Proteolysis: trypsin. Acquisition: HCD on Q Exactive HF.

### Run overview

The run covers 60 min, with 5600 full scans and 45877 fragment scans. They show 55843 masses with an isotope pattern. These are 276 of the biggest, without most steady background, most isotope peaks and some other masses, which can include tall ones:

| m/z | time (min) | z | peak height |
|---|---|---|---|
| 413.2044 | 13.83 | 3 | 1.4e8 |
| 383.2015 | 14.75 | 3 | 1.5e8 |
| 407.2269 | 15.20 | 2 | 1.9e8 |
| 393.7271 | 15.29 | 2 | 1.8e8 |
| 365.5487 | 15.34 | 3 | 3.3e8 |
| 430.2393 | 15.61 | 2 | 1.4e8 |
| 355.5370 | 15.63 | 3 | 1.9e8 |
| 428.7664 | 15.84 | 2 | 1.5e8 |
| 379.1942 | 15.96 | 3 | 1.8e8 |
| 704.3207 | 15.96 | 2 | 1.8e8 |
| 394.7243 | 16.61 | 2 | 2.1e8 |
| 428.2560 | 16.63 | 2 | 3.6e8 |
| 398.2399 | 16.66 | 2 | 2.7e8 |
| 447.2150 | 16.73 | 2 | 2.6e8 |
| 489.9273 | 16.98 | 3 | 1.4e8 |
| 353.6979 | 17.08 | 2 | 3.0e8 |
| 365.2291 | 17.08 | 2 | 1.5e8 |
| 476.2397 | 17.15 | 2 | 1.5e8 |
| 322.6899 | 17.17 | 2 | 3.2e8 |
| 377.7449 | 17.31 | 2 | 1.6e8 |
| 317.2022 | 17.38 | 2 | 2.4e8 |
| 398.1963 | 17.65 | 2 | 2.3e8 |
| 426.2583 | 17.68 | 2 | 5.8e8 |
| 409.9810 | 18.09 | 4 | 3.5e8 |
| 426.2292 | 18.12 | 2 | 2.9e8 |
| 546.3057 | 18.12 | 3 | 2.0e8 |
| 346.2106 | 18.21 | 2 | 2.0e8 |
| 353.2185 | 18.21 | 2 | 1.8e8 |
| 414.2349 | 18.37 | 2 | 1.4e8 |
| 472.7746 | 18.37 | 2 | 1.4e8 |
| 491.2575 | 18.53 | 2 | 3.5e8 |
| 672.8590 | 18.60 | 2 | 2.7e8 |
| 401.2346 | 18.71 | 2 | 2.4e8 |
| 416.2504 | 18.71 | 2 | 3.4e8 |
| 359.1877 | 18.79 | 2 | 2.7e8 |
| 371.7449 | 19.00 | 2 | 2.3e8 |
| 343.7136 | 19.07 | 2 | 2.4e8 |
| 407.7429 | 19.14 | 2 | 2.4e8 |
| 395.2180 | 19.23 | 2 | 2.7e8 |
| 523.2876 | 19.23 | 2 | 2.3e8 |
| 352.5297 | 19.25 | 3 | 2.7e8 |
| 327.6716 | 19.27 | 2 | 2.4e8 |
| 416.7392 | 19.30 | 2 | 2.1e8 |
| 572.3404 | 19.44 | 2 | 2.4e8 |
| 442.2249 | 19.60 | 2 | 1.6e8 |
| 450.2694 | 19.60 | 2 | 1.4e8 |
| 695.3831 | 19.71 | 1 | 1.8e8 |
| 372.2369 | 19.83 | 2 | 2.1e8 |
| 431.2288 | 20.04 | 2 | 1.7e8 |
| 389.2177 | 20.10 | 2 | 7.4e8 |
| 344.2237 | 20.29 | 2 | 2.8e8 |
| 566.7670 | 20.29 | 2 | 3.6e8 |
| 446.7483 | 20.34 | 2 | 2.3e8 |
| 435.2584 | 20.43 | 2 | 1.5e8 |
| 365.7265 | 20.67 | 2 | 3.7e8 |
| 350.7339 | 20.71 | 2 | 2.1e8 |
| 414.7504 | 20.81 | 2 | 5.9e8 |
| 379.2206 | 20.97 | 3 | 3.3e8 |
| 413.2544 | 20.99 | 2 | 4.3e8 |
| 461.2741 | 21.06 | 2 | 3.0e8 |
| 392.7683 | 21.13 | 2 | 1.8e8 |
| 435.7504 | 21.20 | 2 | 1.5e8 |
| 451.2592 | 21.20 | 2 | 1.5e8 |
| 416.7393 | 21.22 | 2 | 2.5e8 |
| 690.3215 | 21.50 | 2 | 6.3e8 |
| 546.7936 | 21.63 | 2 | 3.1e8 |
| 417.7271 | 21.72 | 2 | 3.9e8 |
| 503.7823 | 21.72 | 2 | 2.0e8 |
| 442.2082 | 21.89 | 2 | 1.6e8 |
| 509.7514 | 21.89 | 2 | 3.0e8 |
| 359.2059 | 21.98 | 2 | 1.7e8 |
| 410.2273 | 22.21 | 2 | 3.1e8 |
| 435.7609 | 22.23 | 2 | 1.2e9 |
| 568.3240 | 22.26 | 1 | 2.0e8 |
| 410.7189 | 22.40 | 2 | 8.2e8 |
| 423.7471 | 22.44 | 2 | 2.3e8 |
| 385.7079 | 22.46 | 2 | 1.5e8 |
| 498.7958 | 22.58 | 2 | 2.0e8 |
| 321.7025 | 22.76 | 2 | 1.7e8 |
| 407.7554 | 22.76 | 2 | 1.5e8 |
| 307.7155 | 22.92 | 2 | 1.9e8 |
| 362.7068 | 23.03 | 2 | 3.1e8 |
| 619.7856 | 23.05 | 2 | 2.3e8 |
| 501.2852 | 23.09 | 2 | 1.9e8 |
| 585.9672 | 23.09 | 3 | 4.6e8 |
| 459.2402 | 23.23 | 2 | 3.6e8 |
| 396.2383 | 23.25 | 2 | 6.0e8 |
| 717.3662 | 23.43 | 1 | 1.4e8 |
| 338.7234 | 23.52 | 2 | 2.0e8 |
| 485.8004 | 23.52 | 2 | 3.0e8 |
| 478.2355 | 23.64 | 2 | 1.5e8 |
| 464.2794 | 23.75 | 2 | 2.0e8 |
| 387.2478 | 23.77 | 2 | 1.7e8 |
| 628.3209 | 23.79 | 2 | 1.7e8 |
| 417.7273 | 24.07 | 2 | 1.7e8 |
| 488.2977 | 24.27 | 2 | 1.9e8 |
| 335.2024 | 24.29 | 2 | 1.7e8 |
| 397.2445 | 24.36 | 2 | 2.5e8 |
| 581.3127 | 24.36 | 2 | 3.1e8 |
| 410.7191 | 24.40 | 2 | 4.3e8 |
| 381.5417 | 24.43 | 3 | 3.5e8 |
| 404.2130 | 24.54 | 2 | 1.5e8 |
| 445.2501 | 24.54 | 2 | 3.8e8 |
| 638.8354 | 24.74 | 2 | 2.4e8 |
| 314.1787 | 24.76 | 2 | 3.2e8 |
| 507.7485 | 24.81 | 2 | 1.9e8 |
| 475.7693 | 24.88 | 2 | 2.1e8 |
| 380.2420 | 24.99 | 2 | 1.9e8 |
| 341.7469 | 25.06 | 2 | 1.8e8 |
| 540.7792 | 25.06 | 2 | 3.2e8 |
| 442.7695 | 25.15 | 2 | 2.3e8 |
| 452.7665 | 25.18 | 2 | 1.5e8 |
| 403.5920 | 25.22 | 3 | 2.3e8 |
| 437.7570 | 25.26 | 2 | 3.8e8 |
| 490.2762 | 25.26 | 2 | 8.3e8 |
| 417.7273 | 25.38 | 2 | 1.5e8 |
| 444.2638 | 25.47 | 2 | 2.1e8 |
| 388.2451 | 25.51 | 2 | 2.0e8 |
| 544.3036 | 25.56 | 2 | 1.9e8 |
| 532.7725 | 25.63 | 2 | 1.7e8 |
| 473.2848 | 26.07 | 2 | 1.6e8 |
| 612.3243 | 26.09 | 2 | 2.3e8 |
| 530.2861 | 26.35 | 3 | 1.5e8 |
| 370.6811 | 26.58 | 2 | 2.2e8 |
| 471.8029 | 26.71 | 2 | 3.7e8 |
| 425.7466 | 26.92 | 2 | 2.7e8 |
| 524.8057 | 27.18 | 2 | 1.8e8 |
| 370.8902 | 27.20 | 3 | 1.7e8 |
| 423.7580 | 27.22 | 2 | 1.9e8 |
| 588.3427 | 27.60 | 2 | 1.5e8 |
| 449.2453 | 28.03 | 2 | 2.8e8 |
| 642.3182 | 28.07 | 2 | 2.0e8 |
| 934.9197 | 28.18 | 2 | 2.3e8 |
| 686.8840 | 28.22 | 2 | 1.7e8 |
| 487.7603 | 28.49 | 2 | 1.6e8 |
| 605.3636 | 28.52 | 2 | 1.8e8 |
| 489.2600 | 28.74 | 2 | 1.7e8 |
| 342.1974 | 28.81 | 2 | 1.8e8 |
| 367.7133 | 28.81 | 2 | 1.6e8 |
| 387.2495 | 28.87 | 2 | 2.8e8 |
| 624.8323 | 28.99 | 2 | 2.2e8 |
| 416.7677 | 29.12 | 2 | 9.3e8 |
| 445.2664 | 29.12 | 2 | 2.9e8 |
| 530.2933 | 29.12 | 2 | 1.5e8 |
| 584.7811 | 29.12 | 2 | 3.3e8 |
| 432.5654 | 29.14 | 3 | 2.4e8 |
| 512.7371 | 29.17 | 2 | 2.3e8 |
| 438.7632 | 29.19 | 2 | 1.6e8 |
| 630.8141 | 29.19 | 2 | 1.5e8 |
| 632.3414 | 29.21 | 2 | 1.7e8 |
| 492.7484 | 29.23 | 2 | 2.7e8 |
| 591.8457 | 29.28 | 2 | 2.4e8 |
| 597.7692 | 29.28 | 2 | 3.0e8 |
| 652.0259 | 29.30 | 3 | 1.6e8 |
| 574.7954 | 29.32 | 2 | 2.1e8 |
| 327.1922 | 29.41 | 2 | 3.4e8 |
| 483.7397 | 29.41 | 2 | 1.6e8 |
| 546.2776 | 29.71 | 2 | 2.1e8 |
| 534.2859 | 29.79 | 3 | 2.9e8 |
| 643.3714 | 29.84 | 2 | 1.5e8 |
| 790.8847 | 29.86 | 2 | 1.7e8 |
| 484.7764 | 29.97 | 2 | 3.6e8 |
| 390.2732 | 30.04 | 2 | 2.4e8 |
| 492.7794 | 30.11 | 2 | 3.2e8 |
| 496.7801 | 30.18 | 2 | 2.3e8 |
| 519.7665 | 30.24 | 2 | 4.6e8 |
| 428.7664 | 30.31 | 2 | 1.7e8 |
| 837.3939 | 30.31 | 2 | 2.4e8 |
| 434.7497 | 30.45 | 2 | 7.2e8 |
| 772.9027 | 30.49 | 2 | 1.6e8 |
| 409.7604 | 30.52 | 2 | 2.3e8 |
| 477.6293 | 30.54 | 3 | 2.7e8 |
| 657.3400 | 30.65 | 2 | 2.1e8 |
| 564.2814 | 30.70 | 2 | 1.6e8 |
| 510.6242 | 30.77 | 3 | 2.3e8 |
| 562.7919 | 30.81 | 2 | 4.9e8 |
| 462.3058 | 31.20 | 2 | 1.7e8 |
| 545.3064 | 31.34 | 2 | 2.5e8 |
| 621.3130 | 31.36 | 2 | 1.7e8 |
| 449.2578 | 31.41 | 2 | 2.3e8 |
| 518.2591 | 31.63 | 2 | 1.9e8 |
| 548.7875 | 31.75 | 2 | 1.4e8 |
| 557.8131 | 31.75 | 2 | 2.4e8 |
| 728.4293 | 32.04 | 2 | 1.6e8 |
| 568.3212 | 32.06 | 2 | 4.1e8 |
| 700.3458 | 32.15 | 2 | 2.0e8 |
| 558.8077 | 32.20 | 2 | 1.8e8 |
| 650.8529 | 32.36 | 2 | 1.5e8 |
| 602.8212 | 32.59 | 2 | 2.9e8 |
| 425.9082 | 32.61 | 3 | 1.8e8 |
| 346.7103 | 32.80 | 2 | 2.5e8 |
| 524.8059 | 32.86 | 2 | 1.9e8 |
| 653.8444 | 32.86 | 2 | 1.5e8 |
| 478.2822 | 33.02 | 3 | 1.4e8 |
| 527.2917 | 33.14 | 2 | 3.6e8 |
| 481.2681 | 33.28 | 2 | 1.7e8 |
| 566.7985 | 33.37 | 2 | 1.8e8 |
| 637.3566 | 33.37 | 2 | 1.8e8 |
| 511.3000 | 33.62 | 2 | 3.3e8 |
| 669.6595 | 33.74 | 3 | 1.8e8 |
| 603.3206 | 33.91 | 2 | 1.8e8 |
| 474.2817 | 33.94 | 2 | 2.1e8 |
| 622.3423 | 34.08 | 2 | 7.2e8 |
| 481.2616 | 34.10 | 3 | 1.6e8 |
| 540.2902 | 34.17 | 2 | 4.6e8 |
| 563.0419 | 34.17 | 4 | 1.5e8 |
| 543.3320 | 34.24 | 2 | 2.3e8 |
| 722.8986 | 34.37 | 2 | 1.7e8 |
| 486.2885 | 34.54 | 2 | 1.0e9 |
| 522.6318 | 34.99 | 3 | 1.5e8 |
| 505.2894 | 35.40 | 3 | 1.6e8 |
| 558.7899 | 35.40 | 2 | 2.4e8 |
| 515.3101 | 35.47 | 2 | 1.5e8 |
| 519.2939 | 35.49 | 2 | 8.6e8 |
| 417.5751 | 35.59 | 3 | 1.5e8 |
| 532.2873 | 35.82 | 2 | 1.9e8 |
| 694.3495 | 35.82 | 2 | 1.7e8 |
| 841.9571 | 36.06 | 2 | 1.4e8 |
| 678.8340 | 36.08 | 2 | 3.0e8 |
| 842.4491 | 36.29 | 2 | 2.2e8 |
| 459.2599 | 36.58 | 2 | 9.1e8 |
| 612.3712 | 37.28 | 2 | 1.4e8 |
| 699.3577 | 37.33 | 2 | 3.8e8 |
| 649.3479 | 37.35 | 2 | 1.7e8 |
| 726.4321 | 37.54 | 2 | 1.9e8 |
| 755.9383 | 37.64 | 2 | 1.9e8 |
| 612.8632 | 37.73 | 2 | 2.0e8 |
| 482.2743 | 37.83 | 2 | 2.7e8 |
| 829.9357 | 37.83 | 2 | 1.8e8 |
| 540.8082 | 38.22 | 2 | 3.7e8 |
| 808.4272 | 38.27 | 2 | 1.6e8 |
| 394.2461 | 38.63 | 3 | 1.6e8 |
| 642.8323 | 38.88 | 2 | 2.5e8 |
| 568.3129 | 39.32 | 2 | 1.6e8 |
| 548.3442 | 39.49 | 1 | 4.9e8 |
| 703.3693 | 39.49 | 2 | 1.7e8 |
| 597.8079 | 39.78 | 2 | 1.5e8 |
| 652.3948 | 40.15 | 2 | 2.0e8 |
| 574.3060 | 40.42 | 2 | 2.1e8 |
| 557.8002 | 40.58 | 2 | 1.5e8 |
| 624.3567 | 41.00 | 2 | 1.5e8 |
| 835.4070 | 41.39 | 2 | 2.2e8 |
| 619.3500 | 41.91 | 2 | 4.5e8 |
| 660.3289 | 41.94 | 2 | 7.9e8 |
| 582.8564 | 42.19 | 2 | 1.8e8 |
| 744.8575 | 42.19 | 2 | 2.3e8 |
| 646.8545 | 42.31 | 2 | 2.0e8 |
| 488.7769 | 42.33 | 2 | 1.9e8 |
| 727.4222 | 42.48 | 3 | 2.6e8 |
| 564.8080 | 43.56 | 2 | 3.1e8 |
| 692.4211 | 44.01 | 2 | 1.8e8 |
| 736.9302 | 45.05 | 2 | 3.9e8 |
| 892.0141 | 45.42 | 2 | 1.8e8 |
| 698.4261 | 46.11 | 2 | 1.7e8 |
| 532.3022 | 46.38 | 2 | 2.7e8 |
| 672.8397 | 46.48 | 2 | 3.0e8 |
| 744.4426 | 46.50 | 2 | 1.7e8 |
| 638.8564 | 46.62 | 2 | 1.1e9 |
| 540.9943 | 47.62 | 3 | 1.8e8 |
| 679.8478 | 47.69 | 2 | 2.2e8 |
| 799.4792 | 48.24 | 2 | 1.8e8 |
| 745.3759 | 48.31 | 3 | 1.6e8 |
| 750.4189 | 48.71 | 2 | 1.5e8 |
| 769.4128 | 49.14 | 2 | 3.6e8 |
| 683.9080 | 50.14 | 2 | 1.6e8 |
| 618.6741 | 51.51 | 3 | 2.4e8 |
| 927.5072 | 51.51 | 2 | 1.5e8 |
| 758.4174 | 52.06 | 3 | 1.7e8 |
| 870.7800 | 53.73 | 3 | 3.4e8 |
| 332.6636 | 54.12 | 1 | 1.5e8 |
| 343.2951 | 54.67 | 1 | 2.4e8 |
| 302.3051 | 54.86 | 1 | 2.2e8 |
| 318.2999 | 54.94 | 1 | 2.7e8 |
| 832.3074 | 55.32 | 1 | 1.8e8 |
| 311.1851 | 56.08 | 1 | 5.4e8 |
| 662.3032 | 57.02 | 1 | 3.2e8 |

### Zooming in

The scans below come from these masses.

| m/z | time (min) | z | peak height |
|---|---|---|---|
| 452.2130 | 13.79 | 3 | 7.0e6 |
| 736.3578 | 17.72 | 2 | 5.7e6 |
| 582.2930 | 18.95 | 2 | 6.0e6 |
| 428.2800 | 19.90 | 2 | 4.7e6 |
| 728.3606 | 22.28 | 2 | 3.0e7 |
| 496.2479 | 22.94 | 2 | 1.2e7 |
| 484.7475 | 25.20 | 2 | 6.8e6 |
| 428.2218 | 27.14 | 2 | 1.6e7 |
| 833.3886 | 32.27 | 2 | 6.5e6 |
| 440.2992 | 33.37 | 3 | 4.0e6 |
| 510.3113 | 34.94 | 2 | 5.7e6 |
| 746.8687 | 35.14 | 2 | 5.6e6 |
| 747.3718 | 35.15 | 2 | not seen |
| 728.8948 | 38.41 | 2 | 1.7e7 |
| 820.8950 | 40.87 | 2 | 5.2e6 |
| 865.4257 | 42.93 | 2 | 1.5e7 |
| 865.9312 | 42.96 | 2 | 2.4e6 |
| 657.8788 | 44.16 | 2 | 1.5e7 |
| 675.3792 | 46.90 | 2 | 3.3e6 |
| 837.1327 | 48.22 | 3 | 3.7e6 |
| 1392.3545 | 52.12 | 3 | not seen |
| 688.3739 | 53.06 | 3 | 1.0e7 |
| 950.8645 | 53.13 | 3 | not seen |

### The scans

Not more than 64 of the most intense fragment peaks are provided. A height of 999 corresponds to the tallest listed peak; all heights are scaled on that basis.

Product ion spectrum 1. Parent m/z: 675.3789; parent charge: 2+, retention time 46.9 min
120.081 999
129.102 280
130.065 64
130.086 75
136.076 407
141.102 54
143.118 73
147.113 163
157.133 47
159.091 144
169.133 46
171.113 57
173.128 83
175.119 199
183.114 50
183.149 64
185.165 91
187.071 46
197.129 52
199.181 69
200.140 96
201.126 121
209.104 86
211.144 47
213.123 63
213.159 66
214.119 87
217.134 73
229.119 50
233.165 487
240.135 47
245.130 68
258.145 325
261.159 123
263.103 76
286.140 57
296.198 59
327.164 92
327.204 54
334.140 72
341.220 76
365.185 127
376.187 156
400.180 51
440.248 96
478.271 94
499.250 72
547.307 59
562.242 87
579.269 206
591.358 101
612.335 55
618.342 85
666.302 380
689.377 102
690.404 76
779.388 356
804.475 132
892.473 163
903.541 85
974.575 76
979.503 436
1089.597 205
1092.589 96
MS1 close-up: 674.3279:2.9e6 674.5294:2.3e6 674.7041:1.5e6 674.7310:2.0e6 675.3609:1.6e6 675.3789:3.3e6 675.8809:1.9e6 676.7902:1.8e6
Annotation: [(120.081, "Imm-F"), (129.102, "y1-H2O"), (130.086, "y1-NH3"), (147.113, "y1"), (233.165, "a2"), (261.159, "b2"), (286.140, "int(DAV)"), (327.204, "int(NVL)"), (334.140, "int(FDA)"), (365.185, "y3"), (376.187, "b3"), (400.180, "int(DAVN)"), (478.271, "y4"), (591.358, "y5"), (804.475, "y7"), (903.541, "y8"), (974.575, "y9"), (1089.597, "y10")]
Candidate sequences:
1. LFDAVNVLLSMK 99%

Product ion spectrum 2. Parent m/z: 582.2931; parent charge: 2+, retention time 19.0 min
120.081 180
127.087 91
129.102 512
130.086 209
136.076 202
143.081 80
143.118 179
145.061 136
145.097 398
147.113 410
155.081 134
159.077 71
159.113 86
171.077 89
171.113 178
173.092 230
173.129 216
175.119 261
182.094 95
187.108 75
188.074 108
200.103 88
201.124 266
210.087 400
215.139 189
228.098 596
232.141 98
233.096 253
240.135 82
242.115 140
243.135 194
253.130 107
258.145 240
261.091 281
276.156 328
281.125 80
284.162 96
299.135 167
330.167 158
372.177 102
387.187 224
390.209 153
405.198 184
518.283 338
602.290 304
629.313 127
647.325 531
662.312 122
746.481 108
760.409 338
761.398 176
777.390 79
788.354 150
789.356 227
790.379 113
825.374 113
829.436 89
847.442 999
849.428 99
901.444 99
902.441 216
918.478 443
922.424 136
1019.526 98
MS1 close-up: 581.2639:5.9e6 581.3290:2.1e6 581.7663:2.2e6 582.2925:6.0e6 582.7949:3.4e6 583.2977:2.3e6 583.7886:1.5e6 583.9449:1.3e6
Annotation: [(129.102, "y1-H2O"), (130.086, "y1-NH3"), (145.061, "b2"), (145.097, "int(TA-CO)"), (147.113, "y1"), (155.081, "int(TA-H2O)"), (159.077, "int(AS)"), (173.092, "int(TA)"), (173.129, "int(SI-CO)"), (201.124, "int(SI)"), (215.139, "int(IE-CO)"), (228.098, "b3-H2O"), (243.135, "int(IE)"), (258.145, "y2-H2O"), (276.156, "y2"), (299.135, "b4-H2O"), (330.167, "int(SIE)"), (372.177, "int(ELE)"), (387.187, "y3-H2O"), (405.198, "y3"), (518.283, "y4"), (629.313, "y5-H2O"), (647.325, "y5"), (760.409, "y6"), (829.436, "y7-H2O"), (847.442, "y7"), (901.444, "y8-NH3"), (918.478, "y8"), (1019.526, "y9")]
Candidate sequences:
1. GSTASIELEEK 99%

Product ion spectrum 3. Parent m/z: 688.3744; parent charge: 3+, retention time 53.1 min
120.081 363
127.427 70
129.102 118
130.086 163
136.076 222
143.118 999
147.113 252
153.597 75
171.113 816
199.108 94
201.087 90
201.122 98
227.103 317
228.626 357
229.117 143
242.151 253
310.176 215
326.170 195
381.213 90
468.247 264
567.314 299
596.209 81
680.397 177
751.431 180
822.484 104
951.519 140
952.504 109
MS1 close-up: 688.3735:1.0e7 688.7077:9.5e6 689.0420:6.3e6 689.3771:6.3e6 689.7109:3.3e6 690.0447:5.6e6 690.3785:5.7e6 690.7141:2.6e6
Annotation: [(120.081, "Imm-F"), (129.102, "y1-H2O"), (130.086, "y1-NH3"), (136.076, "Imm-Y"), (143.118, "a2"), (147.113, "y1"), (171.113, "b2"), (199.108, "int(PE-CO)"), (201.087, "int(EA)"), (201.122, "int(EV-CO)"), (227.103, "int(PE)"), (229.117, "int(EV)"), (242.151, "b3"), (310.176, "y2"), (326.170, "int(PEV)"), (381.213, "y3"), (468.247, "b5"), (567.314, "b6"), (680.397, "b7"), (751.431, "y7"), (822.484, "y8"), (951.519, "y9")]
Candidate sequences:
1. GIAPEVLFDAVEAALVSAYK 99%

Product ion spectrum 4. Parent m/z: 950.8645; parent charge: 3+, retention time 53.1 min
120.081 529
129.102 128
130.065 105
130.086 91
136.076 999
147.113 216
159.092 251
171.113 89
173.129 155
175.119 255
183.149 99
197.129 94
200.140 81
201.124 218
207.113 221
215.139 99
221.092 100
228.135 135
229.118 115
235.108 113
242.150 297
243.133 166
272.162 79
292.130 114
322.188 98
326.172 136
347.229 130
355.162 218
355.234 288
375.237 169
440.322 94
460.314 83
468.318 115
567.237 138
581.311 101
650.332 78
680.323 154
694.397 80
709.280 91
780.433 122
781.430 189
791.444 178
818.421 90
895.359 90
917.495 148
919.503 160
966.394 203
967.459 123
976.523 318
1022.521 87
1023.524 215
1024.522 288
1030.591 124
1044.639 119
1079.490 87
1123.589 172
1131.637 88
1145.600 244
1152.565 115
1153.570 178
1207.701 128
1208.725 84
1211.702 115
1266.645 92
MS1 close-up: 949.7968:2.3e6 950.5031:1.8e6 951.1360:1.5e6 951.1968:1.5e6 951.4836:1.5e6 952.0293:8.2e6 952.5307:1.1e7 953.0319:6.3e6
Annotation: [(120.081, "Imm-F"), (175.119, "y1"), (228.135, "int(GGL)"), (242.150, "b3"), (322.188, "y2"), (355.234, "b4"), (440.322, "a5"), (468.318, "b5"), (791.444, "y7"), (919.503, "y9"), (976.523, "y10"), (1123.589, "y11")]
Candidate sequences:
1. GALLLPPGPGPFPAVIDLFGGAGGLIEFR with an M+2 precursor 90%

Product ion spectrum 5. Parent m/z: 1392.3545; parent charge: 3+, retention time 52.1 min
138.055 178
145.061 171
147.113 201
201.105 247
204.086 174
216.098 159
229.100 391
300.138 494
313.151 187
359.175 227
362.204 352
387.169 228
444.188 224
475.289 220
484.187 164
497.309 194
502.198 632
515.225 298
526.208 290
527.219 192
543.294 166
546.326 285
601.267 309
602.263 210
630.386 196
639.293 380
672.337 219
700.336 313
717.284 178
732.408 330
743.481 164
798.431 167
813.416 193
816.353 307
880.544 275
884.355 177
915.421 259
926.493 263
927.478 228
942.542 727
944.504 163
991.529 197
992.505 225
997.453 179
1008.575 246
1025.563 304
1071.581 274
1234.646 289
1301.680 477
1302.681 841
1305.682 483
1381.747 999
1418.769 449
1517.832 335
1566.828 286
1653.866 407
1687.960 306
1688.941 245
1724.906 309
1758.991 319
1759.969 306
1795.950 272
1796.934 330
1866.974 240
Annotation: [(145.061, "b2"), (147.113, "y1"), (216.098, "b3"), (313.151, "b4"), (444.188, "b5"), (515.225, "b6"), (602.263, "b7"), (630.386, "y5"), (717.284, "b8"), (743.481, "y6"), (816.353, "b9"), (915.421, "b10"), (1796.934, "y16")]
Candidate sequences:
1. SGAPMASDVVLNMIALEYDDTLAAASGQPFEEHLQEIIK with an M+1 precursor 85%

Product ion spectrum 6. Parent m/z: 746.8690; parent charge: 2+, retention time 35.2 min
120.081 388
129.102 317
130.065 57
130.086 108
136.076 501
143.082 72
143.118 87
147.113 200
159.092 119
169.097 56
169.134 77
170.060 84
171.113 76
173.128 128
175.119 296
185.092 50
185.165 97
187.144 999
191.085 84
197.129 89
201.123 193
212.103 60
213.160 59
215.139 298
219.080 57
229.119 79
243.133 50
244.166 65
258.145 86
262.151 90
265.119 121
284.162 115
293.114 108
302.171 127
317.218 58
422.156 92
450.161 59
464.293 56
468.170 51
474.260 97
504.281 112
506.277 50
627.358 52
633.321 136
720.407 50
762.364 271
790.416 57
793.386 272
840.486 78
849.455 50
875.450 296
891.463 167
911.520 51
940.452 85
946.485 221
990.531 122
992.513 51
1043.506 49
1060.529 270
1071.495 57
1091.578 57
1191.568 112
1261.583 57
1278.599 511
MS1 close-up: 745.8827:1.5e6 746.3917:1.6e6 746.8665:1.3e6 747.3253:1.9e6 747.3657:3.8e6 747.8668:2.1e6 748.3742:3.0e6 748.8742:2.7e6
Annotation: [(173.128, "int(IS-CO)"), (175.119, "y1"), (187.144, "a2"), (191.085, "int(SM-CO)"), (197.129, "b2-H2O"), (201.123, "int(IS)"), (215.139, "b2"), (219.080, "int(SM)"), (243.133, "int(LE)"), (284.162, "b3-H2O"), (302.171, "b3"), (504.281, "y4"), (633.321, "y5"), (762.364, "y6"), (875.450, "y7"), (946.485, "y8"), (1043.506, "y9-NH3"), (1060.529, "y9"), (1191.568, "y10"), (1261.583, "y11-NH3"), (1278.599, "y11")]
Candidate sequences:
1. TISMNALEESIER 99%

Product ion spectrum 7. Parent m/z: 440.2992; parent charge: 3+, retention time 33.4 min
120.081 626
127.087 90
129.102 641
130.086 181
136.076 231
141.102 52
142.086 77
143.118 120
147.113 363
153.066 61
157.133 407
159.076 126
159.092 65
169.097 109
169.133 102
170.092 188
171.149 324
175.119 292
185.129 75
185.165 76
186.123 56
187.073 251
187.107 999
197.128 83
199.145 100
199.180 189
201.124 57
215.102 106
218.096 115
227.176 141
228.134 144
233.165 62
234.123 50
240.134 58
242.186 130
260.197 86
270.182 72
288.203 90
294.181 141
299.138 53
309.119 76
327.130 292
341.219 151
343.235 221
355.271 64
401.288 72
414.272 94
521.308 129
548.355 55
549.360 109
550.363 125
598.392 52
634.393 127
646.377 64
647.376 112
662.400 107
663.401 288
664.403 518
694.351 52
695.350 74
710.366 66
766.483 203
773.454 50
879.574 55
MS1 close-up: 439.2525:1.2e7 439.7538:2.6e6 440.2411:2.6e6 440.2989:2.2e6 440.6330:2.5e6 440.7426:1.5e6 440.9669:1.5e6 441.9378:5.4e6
Annotation: [(129.102, "y1-H2O"), (130.086, "y1-NH3"), (147.113, "y1"), (171.149, "a2"), (199.145, "b2"), (343.235, "y3"), (414.272, "y4"), (598.392, "y6"), (766.483, "y8"), (879.574, "y9")]
Candidate sequences:
1. VVLKLPAALAPVK 99%

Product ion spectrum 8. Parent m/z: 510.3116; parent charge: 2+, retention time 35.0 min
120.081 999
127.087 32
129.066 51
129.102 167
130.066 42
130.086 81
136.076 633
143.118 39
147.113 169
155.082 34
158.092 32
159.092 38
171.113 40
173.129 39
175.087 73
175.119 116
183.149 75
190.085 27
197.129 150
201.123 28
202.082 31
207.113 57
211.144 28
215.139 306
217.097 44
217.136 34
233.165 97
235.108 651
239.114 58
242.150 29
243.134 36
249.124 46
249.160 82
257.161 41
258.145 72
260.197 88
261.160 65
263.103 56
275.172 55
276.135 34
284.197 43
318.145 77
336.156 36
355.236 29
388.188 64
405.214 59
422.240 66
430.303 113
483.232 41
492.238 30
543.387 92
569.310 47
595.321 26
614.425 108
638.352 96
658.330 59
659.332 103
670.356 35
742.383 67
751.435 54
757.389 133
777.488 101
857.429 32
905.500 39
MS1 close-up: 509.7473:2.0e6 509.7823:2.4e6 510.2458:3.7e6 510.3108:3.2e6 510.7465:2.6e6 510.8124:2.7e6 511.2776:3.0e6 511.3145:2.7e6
Annotation: [(129.102, "y1-H2O"), (130.086, "y1-NH3"), (136.076, "Imm-Y"), (147.113, "y1"), (215.139, "a2"), (242.150, "int(AIG)"), (243.134, "b2"), (260.197, "y2"), (284.197, "int(IGI)"), (355.236, "int(AIGI)"), (388.188, "b3-H2O"), (405.214, "int(YAIG)"), (430.303, "y4"), (543.387, "y5"), (614.425, "y6"), (777.488, "y7")]
Candidate sequences:
1. EIYAIGILK 90%

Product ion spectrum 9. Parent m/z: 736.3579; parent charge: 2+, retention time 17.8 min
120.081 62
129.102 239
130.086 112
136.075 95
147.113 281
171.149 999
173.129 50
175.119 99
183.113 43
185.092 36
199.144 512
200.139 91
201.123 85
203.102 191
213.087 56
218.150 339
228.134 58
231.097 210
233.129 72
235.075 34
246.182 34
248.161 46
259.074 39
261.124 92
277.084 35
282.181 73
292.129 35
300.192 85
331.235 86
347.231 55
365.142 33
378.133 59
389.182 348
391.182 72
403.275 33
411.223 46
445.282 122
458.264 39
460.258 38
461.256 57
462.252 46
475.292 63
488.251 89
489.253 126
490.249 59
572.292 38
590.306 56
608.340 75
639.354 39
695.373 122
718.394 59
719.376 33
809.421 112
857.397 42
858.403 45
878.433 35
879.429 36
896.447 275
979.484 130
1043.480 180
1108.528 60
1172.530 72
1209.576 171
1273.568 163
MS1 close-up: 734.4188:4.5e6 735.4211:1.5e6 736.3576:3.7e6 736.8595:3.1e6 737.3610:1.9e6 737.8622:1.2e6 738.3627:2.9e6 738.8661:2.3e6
Annotation: [(129.102, "y1-H2O"), (130.086, "y1-NH3"), (136.075, "Imm-Y"), (147.113, "y1"), (171.149, "a2"), (199.144, "b2"), (200.139, "y2-H2O"), (201.123, "y2-NH3"), (203.102, "int(TE-CO)"), (213.087, "int(TE-H2O)"), (218.150, "y2"), (228.134, "int(NI)"), (231.097, "int(TE)"), (235.075, "int(M[Oxidation]S)"), (259.074, "int(EM[Oxidation]-H2O)"), (277.084, "int(EM[Oxidation])"), (282.181, "b3-H2O"), (300.192, "b3"), (331.235, "y3"), (378.133, "int(TEM[Oxidation])"), (411.223, "b4-H2O"), (608.340, "y5"), (695.373, "y6"), (809.421, "y7"), (878.433, "y8-H2O"), (879.429, "y8-NH3"), (896.447, "y8"), (979.484, "y9-CH4SO"), (1043.480, "y9"), (1108.528, "y10-CH4SO"), (1172.530, "y10"), (1209.576, "y11-CH4SO"), (1273.568, "y11")]
Candidate sequences:
1. VVTEM[Oxidation]SNSYNIAK 99%

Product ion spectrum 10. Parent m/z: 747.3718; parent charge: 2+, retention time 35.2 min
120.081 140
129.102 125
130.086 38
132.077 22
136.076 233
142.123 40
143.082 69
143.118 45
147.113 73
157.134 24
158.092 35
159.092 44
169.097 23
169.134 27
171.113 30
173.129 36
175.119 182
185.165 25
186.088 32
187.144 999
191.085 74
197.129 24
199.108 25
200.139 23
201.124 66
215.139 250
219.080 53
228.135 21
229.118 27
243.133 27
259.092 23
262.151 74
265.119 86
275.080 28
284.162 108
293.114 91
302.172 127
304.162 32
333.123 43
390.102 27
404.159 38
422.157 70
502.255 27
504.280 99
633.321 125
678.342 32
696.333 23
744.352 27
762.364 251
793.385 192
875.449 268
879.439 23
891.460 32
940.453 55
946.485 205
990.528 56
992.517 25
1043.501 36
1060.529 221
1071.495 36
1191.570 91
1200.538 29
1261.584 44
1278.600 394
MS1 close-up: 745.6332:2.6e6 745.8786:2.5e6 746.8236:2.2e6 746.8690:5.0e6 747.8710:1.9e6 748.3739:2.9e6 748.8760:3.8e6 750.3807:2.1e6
Annotation: [(158.092, "y1-NH3"), (173.129, "int(IS-CO)"), (175.119, "y1"), (186.088, "int(NA)"), (187.144, "a2"), (191.085, "int(SM-CO)"), (197.129, "b2-H2O"), (201.124, "int(IS)"), (215.139, "b2"), (219.080, "int(SM)"), (243.133, "int(LE)"), (259.092, "int(EE)"), (284.162, "b3-H2O"), (302.172, "b3"), (304.162, "y2"), (333.123, "int(SMN)"), (404.159, "int(SMNA)"), (504.280, "y4"), (633.321, "y5"), (744.352, "y6-H2O"), (762.364, "y6"), (875.449, "y7"), (946.485, "y8"), (1043.501, "y9-NH3"), (1060.529, "y9"), (1191.570, "y10"), (1261.584, "y11-NH3"), (1278.600, "y11")]
Candidate sequences:
1. TISMNALEESIER with an M+1 precursor 99%

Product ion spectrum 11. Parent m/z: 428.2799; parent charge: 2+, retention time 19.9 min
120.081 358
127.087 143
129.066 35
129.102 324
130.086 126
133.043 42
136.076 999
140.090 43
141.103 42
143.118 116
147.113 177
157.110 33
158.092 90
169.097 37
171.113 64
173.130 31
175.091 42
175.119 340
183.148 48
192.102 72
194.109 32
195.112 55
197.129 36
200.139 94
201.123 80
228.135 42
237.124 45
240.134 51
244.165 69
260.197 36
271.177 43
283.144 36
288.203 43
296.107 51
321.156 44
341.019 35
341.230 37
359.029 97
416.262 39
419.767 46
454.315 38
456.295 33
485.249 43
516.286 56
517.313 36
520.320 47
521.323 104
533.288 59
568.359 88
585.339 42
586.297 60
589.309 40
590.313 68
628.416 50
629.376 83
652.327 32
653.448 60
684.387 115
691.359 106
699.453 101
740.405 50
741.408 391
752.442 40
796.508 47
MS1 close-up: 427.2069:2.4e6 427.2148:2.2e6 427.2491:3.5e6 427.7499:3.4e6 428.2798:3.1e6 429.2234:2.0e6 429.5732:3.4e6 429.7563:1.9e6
Annotation: [(157.110, "y1-H2O"), (158.092, "y1-NH3"), (175.119, "y1"), (271.177, "y2-NH3"), (288.203, "y2"), (341.230, "b3"), (419.767, "precursor-NH3++"), (454.315, "b4"), (568.359, "b5"), (628.416, "y5"), (699.453, "y6")]
Candidate sequences:
1. RAILNLR 85%
2. RALINIR 5%

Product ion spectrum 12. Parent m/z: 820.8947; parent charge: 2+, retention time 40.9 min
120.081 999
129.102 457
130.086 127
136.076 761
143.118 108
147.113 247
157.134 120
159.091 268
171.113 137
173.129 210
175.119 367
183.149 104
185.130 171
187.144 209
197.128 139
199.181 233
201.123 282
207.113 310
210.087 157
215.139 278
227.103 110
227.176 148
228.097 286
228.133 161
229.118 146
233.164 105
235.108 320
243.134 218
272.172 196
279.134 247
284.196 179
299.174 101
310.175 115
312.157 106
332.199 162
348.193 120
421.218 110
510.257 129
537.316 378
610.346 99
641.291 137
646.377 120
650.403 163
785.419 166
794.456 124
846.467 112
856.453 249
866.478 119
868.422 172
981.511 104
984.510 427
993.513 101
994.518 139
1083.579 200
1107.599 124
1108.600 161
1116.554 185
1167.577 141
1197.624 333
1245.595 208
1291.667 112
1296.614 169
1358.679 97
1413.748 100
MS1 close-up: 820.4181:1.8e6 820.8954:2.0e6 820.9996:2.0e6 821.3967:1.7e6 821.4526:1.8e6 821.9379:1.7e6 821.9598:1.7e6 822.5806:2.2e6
Annotation: [(129.102, "y1-H2O"), (130.086, "y1-NH3"), (136.076, "Imm-Y"), (147.113, "y1"), (228.097, "b3-H2O"), (310.175, "y2"), (510.257, "y4"), (641.291, "y5"), (868.422, "y7"), (981.511, "y8"), (1167.577, "y10"), (1296.614, "y11")]
Candidate sequences:
1. GSTVEDALNIMAEYK 99%

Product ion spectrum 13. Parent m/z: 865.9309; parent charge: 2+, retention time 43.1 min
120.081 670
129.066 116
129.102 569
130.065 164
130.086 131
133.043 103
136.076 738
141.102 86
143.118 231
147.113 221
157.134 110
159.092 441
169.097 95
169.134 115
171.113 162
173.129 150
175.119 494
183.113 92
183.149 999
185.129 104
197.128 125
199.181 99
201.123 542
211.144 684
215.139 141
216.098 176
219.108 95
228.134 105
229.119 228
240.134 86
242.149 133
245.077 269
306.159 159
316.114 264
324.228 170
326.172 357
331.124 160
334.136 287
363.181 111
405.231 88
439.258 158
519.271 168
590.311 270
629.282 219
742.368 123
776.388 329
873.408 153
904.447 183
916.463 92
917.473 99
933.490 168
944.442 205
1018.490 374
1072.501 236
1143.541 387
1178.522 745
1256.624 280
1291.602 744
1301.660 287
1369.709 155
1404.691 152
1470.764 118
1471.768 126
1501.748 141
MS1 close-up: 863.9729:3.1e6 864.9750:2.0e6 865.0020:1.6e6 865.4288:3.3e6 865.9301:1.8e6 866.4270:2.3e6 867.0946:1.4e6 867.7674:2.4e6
Annotation: [(133.043, "Imm-C(cam)"), (159.092, "Imm-W"), (175.119, "y1"), (201.123, "a2"), (229.119, "b2"), (306.159, "y2"), (324.228, "int(LPI)"), (326.172, "b3"), (405.231, "y3"), (439.258, "b4"), (519.271, "y4"), (590.311, "y5"), (776.388, "y6"), (904.447, "y7"), (1018.490, "y8"), (1178.522, "y9"), (1291.602, "y10"), (1404.691, "y11"), (1501.748, "y12")]
Candidate sequences:
1. DLPILC[Carbamidomethyl]NQWANVMR with an M+1 precursor 99%

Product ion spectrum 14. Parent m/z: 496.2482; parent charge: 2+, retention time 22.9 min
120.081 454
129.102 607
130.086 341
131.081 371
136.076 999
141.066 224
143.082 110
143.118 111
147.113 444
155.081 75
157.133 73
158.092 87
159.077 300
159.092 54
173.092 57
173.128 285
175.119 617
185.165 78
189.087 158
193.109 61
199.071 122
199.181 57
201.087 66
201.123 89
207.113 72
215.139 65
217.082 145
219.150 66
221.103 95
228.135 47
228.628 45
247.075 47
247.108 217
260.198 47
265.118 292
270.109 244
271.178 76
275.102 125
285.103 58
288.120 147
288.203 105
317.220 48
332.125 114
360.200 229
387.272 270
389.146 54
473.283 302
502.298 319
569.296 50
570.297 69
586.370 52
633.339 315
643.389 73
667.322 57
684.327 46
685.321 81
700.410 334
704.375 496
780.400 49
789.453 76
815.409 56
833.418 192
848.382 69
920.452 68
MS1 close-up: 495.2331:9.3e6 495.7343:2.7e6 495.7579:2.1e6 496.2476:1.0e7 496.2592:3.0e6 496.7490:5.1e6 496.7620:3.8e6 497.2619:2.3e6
Annotation: [(131.081, "a2"), (141.066, "b2-H2O"), (158.092, "y1-NH3"), (159.077, "b2"), (175.119, "y1"), (270.109, "b3-H2O"), (271.178, "y2-NH3"), (288.120, "b3"), (288.203, "y2"), (332.125, "int(EAM)"), (387.272, "y3"), (502.298, "y4"), (633.339, "y5"), (704.375, "y6"), (815.409, "y7-H2O"), (833.418, "y7"), (920.452, "y8")]
Candidate sequences:
1. ASEAMDVLR 99%

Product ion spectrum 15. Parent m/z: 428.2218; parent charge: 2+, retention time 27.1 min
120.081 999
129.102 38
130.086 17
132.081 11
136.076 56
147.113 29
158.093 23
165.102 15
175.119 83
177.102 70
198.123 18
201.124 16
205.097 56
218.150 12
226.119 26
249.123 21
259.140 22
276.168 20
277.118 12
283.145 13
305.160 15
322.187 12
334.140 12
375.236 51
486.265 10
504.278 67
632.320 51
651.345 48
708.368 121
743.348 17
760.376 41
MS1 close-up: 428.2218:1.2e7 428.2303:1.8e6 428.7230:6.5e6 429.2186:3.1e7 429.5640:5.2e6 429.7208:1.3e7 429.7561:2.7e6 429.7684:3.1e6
Annotation: [(120.081, "Imm-F"), (158.093, "y1-NH3"), (175.119, "y1"), (177.102, "a2"), (201.124, "int(VT)"), (205.097, "b2"), (249.123, "int(FE-CO)"), (259.140, "y2-NH3"), (276.168, "y2"), (277.118, "int(FE)"), (334.140, "int(GFE)"), (375.236, "y3"), (486.265, "y4-H2O"), (504.278, "y4"), (651.345, "y5"), (708.368, "y6")]
Candidate sequences:
1. FGFEVTR 99%

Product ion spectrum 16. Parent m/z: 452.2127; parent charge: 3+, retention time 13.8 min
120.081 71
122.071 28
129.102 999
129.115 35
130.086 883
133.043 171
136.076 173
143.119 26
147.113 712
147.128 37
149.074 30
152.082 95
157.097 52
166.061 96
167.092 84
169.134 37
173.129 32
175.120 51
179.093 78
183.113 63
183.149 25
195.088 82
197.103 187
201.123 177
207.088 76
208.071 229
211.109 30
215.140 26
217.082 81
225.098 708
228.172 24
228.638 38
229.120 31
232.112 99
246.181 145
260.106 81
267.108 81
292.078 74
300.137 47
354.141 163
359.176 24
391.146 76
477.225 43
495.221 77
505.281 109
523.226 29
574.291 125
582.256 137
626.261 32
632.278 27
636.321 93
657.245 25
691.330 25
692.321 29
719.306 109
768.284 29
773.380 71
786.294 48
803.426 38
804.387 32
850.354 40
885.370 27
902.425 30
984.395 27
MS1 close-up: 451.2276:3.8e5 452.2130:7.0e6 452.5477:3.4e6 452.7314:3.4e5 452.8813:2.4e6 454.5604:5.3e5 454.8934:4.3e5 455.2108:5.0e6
Annotation: [(129.102, "y1-H2O"), (130.086, "y1-NH3"), (133.043, "Imm-C(cam)"), (147.113, "y1"), (173.129, "y3++"), (197.103, "a2"), (201.123, "int(EV-CO)"), (207.088, "b2-H2O"), (211.109, "int(EV-H2O)"), (225.098, "b2"), (228.172, "y2-H2O"), (229.120, "int(EV)"), (232.112, "int(C[Carbamidomethyl]V-CO)"), (246.181, "y2"), (260.106, "int(C[Carbamidomethyl]V)"), (267.108, "int(HE)"), (292.078, "int(MC[Carbamidomethyl])"), (354.141, "b3"), (359.176, "int(C[Carbamidomethyl]VV)"), (391.146, "int(MC[Carbamidomethyl]V)"), (495.221, "int(HEVE)"), (505.281, "y4"), (582.256, "b5"), (636.321, "y5"), (719.306, "b6"), (773.380, "y6"), (850.354, "b7"), (902.425, "y7")]
Candidate sequences:
1. SHEVEHMC[Carbamidomethyl]VVK 99%

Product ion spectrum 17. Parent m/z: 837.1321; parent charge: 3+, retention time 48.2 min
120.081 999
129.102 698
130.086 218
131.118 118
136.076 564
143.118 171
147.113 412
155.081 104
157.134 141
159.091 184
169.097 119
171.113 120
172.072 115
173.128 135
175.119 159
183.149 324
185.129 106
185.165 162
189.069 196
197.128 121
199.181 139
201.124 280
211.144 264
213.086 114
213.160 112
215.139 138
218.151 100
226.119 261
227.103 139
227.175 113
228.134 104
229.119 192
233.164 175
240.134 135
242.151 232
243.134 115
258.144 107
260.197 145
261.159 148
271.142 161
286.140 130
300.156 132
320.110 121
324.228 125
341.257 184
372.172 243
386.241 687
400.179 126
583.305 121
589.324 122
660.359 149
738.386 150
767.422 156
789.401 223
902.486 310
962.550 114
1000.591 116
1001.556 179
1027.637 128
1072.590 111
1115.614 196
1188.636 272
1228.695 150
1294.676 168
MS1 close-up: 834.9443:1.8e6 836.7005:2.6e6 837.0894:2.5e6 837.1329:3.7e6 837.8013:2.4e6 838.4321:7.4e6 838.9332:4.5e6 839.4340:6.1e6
Annotation: [(129.102, "y1-H2O"), (130.086, "y1-NH3"), (147.113, "y1"), (211.144, "b4-NH3++"), (258.144, "y2-H2O"), (324.228, "b3-NH3"), (341.257, "b3"), (589.324, "y5"), (660.359, "y6"), (789.401, "y7"), (902.486, "y8"), (1001.556, "y9"), (1072.590, "y10")]
Candidate sequences:
1. KLVPLLLEDGGEATAVLEAALEEK with an M+1 precursor 90%

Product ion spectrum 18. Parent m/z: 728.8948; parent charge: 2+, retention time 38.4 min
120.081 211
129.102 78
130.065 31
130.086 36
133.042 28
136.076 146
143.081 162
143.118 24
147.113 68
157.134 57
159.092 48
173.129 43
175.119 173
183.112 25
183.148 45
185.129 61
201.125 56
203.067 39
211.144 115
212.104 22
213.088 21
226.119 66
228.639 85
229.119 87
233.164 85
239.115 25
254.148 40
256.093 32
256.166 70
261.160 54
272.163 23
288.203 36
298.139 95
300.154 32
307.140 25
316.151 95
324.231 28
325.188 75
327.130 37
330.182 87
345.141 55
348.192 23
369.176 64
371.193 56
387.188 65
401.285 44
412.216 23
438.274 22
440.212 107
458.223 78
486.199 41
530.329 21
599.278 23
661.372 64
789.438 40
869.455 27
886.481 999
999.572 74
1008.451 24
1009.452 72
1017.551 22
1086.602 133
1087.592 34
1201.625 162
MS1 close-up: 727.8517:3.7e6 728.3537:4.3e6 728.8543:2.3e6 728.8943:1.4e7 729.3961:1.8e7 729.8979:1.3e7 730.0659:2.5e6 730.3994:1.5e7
Annotation: [(143.081, "b2"), (157.134, "int(AI-CO)"), (173.129, "int(SL-CO)"), (175.119, "y1"), (183.112, "int(SL-H2O)"), (183.148, "int(LP-CO)"), (185.129, "int(AI)"), (201.125, "int(SL)"), (203.067, "int(DS)"), (211.144, "int(LP)"), (226.119, "int(PQ)"), (229.119, "int(ID)"), (256.166, "b3"), (288.203, "y2"), (298.139, "int(IDS-H2O)"), (300.154, "int(AID)"), (316.151, "int(IDS)"), (371.193, "b4"), (387.188, "int(AIDS)"), (401.285, "y3"), (440.212, "b5-H2O"), (458.223, "b5"), (486.199, "int(PQME)"), (530.329, "y4"), (661.372, "y5"), (789.438, "y6"), (869.455, "y7-NH3"), (886.481, "y7"), (999.572, "y8"), (1086.602, "y9"), (1201.625, "y10")]
Candidate sequences:
1. AAIDSLPQMELLR 99%

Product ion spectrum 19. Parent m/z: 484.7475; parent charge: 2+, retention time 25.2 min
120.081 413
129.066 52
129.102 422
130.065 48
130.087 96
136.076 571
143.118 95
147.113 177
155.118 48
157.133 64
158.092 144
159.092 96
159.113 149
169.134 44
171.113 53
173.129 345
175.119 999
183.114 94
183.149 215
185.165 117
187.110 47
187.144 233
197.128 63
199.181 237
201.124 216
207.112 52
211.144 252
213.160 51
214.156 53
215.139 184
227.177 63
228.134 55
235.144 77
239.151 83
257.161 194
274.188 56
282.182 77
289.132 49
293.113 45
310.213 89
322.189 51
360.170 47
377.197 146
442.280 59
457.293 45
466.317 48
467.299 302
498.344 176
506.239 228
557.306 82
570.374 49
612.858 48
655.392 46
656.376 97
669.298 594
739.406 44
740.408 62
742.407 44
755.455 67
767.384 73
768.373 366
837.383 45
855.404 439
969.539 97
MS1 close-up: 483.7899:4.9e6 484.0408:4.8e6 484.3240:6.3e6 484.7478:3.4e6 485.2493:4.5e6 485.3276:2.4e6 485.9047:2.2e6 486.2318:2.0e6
Annotation: [(136.076, "Imm-Y"), (158.092, "y1-NH3"), (173.129, "a2"), (175.119, "y1"), (183.114, "b2-H2O"), (201.124, "b2"), (282.182, "b3-H2O"), (289.132, "y2-NH3"), (293.113, "int(YE)"), (360.170, "y3-NH3"), (377.197, "y3"), (506.239, "y4"), (669.298, "y5"), (768.373, "y6"), (855.404, "y7")]
Candidate sequences:
1. LSVYEAMR 99%

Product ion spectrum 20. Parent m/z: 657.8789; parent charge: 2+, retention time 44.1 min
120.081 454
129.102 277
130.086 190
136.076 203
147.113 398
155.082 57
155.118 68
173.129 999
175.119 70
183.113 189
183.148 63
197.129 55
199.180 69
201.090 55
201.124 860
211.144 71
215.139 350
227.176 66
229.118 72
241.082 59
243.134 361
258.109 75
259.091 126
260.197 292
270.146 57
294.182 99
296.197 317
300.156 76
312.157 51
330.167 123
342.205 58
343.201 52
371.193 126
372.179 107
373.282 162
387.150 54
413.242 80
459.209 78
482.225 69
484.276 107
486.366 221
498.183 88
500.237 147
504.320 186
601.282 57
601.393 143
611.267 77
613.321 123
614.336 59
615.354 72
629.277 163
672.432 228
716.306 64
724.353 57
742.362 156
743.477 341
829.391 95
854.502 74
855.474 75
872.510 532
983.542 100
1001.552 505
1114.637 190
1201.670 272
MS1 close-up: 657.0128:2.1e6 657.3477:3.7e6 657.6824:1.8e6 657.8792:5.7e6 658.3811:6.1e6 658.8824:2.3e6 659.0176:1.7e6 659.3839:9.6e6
Annotation: [(129.102, "y1-H2O"), (130.086, "y1-NH3"), (147.113, "y1"), (173.129, "a2"), (183.113, "b2-H2O"), (199.180, "int(LI-CO)"), (201.124, "b2"), (215.139, "int(LE-CO)"), (227.176, "int(LI)"), (229.118, "int(DL)"), (241.082, "int(EE-H2O)"), (243.134, "int(LE)"), (258.109, "int(AAD)"), (259.091, "int(EE)"), (260.197, "y2"), (296.197, "b3-H2O"), (300.156, "int(ADL)"), (312.157, "int(SLE-H2O)"), (330.167, "int(SLE)"), (342.205, "int(DLI)"), (371.193, "int(AADL)"), (372.179, "int(LEE)"), (373.282, "y3"), (387.150, "int(EAAD)"), (413.242, "int(ADLI)"), (459.209, "int(SLEE)"), (486.366, "y4"), (601.393, "y5"), (672.432, "y6"), (829.391, "b8"), (854.502, "y8-H2O"), (872.510, "y8"), (983.542, "y9-H2O"), (1001.552, "y9"), (1114.637, "y10"), (1201.670, "y11")]
Candidate sequences:
1. ISLEEAADLIIK 99%

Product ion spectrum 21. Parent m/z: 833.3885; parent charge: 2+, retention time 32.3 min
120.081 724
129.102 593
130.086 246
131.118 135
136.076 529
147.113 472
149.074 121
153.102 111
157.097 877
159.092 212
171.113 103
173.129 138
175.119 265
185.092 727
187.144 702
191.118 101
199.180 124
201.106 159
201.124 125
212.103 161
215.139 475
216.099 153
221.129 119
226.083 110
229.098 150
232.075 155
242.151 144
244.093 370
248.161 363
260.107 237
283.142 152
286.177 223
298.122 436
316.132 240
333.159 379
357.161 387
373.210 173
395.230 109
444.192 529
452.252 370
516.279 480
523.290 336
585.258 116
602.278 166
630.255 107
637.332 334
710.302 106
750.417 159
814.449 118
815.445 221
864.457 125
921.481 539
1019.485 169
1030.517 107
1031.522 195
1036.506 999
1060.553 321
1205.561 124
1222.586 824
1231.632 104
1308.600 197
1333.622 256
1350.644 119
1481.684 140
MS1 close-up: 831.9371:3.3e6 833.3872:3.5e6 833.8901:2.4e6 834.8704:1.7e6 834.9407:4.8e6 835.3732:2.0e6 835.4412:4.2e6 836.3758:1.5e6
Annotation: [(120.081, "Imm-F"), (129.102, "y1-H2O"), (130.086, "y1-NH3"), (147.113, "y1"), (157.097, "a2"), (159.092, "Imm-W"), (185.092, "b2"), (248.161, "y2"), (260.107, "int(MQ)"), (298.122, "b3-H2O"), (316.132, "b3"), (357.161, "int(PMQ)"), (395.230, "y3"), (444.192, "b4"), (452.252, "y4"), (523.290, "y5"), (637.332, "y6"), (750.417, "y7"), (864.457, "y8"), (921.481, "y9"), (1019.485, "y10-NH3"), (1036.506, "y10"), (1205.561, "y11-NH3"), (1222.586, "y11"), (1333.622, "y12-NH3"), (1350.644, "y12"), (1481.684, "y13")]
Candidate sequences:
1. SPMQWN[Deamidated]GNLNAGFTK 99%

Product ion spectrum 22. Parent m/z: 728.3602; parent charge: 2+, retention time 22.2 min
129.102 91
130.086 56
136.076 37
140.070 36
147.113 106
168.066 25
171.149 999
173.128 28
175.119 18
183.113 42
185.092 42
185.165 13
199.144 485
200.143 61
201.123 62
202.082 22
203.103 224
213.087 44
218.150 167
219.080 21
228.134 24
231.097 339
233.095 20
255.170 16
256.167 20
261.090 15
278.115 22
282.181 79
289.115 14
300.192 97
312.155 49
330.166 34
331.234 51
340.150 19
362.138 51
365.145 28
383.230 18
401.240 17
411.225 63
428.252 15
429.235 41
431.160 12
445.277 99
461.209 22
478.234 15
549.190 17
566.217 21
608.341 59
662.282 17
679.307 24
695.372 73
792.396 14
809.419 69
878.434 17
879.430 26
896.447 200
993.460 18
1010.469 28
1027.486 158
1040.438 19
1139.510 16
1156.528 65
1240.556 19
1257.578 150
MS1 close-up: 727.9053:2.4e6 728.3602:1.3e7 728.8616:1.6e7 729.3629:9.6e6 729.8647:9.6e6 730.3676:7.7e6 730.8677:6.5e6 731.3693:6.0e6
Against scan 9, the neutral mass is about 16.00 Da lighter. Shared peaks include scan 9's b3, y1, y2, y3, y5, y6, y7 and y8. Moved by the same mass: that scan's y9 to 1027.486, y10 to 1156.528, y11 to 1257.578.
Annotation: [(129.102, "y1-H2O"), (130.086, "y1-NH3"), (136.076, "Imm-Y"), (147.113, "y1"), (171.149, "a2"), (199.144, "b2"), (201.123, "y2-NH3"), (202.082, "int(SN)"), (203.103, "int(TE-CO)"), (213.087, "int(TE-H2O)"), (218.150, "y2"), (219.080, "int(MS)"), (228.134, "int(NI)"), (231.097, "int(TE)"), (233.095, "int(EM-CO)"), (261.090, "int(EM)"), (278.115, "int(YN)"), (282.181, "b3-H2O"), (289.115, "int(SNS)"), (300.192, "b3"), (312.155, "int(VTE-H2O)"), (330.166, "int(VTE)"), (331.234, "y3"), (362.138, "int(TEM)"), (365.145, "int(NSY)"), (401.240, "a4"), (411.225, "b4-H2O"), (428.252, "y4-NH3"), (429.235, "b4"), (445.277, "y4"), (461.209, "int(VTEM)"), (608.341, "y5"), (695.372, "y6"), (792.396, "y7-NH3"), (809.419, "y7"), (878.434, "y8-H2O"), (896.447, "y8"), (1010.469, "y9-NH3"), (1027.486, "y9"), (1139.510, "y10-NH3"), (1156.528, "y10"), (1240.556, "y11-NH3"), (1257.578, "y11")]
Candidate sequences:
1. VVTEMSNSYNIAK 99%

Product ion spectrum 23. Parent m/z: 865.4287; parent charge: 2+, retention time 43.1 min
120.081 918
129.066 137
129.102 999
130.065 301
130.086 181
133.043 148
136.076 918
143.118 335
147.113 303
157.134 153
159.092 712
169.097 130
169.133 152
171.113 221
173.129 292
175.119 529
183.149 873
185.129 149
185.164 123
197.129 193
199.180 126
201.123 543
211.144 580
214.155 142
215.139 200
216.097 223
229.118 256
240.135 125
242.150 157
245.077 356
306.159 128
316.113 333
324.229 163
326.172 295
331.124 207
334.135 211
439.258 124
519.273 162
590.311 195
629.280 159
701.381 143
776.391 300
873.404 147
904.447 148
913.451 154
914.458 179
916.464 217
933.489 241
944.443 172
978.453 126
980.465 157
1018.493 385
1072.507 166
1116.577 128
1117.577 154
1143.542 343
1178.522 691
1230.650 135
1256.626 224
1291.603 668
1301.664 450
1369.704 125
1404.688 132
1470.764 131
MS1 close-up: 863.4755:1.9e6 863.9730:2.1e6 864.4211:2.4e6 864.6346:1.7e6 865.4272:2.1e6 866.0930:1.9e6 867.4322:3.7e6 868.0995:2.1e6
Annotation: [(133.043, "Imm-C(cam)"), (159.092, "Imm-W"), (175.119, "y1"), (201.123, "a2"), (229.118, "b2"), (306.159, "y2"), (324.229, "int(LPI)"), (326.172, "b3"), (439.258, "b4"), (519.273, "y4"), (590.311, "y5"), (776.391, "y6"), (904.447, "y7"), (1018.493, "y8"), (1178.522, "y9"), (1291.603, "y10"), (1404.688, "y11")]
Candidate sequences:
1. DLPILC[Carbamidomethyl]NQWANVMR 99%

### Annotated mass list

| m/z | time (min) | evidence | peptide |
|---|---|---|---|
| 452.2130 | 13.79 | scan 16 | SHEVEHMC[Carbamidomethyl]VVK |
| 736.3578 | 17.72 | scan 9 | VVTEM[Oxidation]SNSYNIAK |
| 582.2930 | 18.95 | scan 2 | GSTASIELEEK |
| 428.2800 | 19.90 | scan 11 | RAILNLR |
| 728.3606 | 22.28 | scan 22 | VVTEMSNSYNIAK |
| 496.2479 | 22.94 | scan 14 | ASEAMDVLR |
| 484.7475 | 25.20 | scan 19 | LSVYEAMR |
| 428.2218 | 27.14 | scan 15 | FGFEVTR |
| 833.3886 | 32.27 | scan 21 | SPMQWN[Deamidated]GNLNAGFTK |
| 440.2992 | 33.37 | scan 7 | VVLKLPAALAPVK |
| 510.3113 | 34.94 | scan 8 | EIYAIGILK |
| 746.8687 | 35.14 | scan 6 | TISMNALEESIER |
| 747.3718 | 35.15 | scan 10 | TISMNALEESIER with an M+1 precursor |
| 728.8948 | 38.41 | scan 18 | AAIDSLPQMELLR |
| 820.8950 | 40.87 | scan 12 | GSTVEDALNIMAEYK |
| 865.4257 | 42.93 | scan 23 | DLPILC[Carbamidomethyl]NQWANVMR |
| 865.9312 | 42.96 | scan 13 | DLPILC[Carbamidomethyl]NQWANVMR with an M+1 precursor |
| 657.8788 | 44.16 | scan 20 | ISLEEAADLIIK |
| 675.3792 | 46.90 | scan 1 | LFDAVNVLLSMK |
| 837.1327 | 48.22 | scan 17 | KLVPLLLEDGGEATAVLEAALEEK with an M+1 precursor |
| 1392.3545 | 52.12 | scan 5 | SGAPMASDVVLNMIALEYDDTLAAASGQPFEEHLQEIIK with an M+1 precursor |
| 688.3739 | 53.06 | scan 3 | GIAPEVLFDAVEAALVSAYK |
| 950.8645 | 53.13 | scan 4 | GALLLPPGPGPFPAVIDLFGGAGGLIEFR with an M+2 precursor |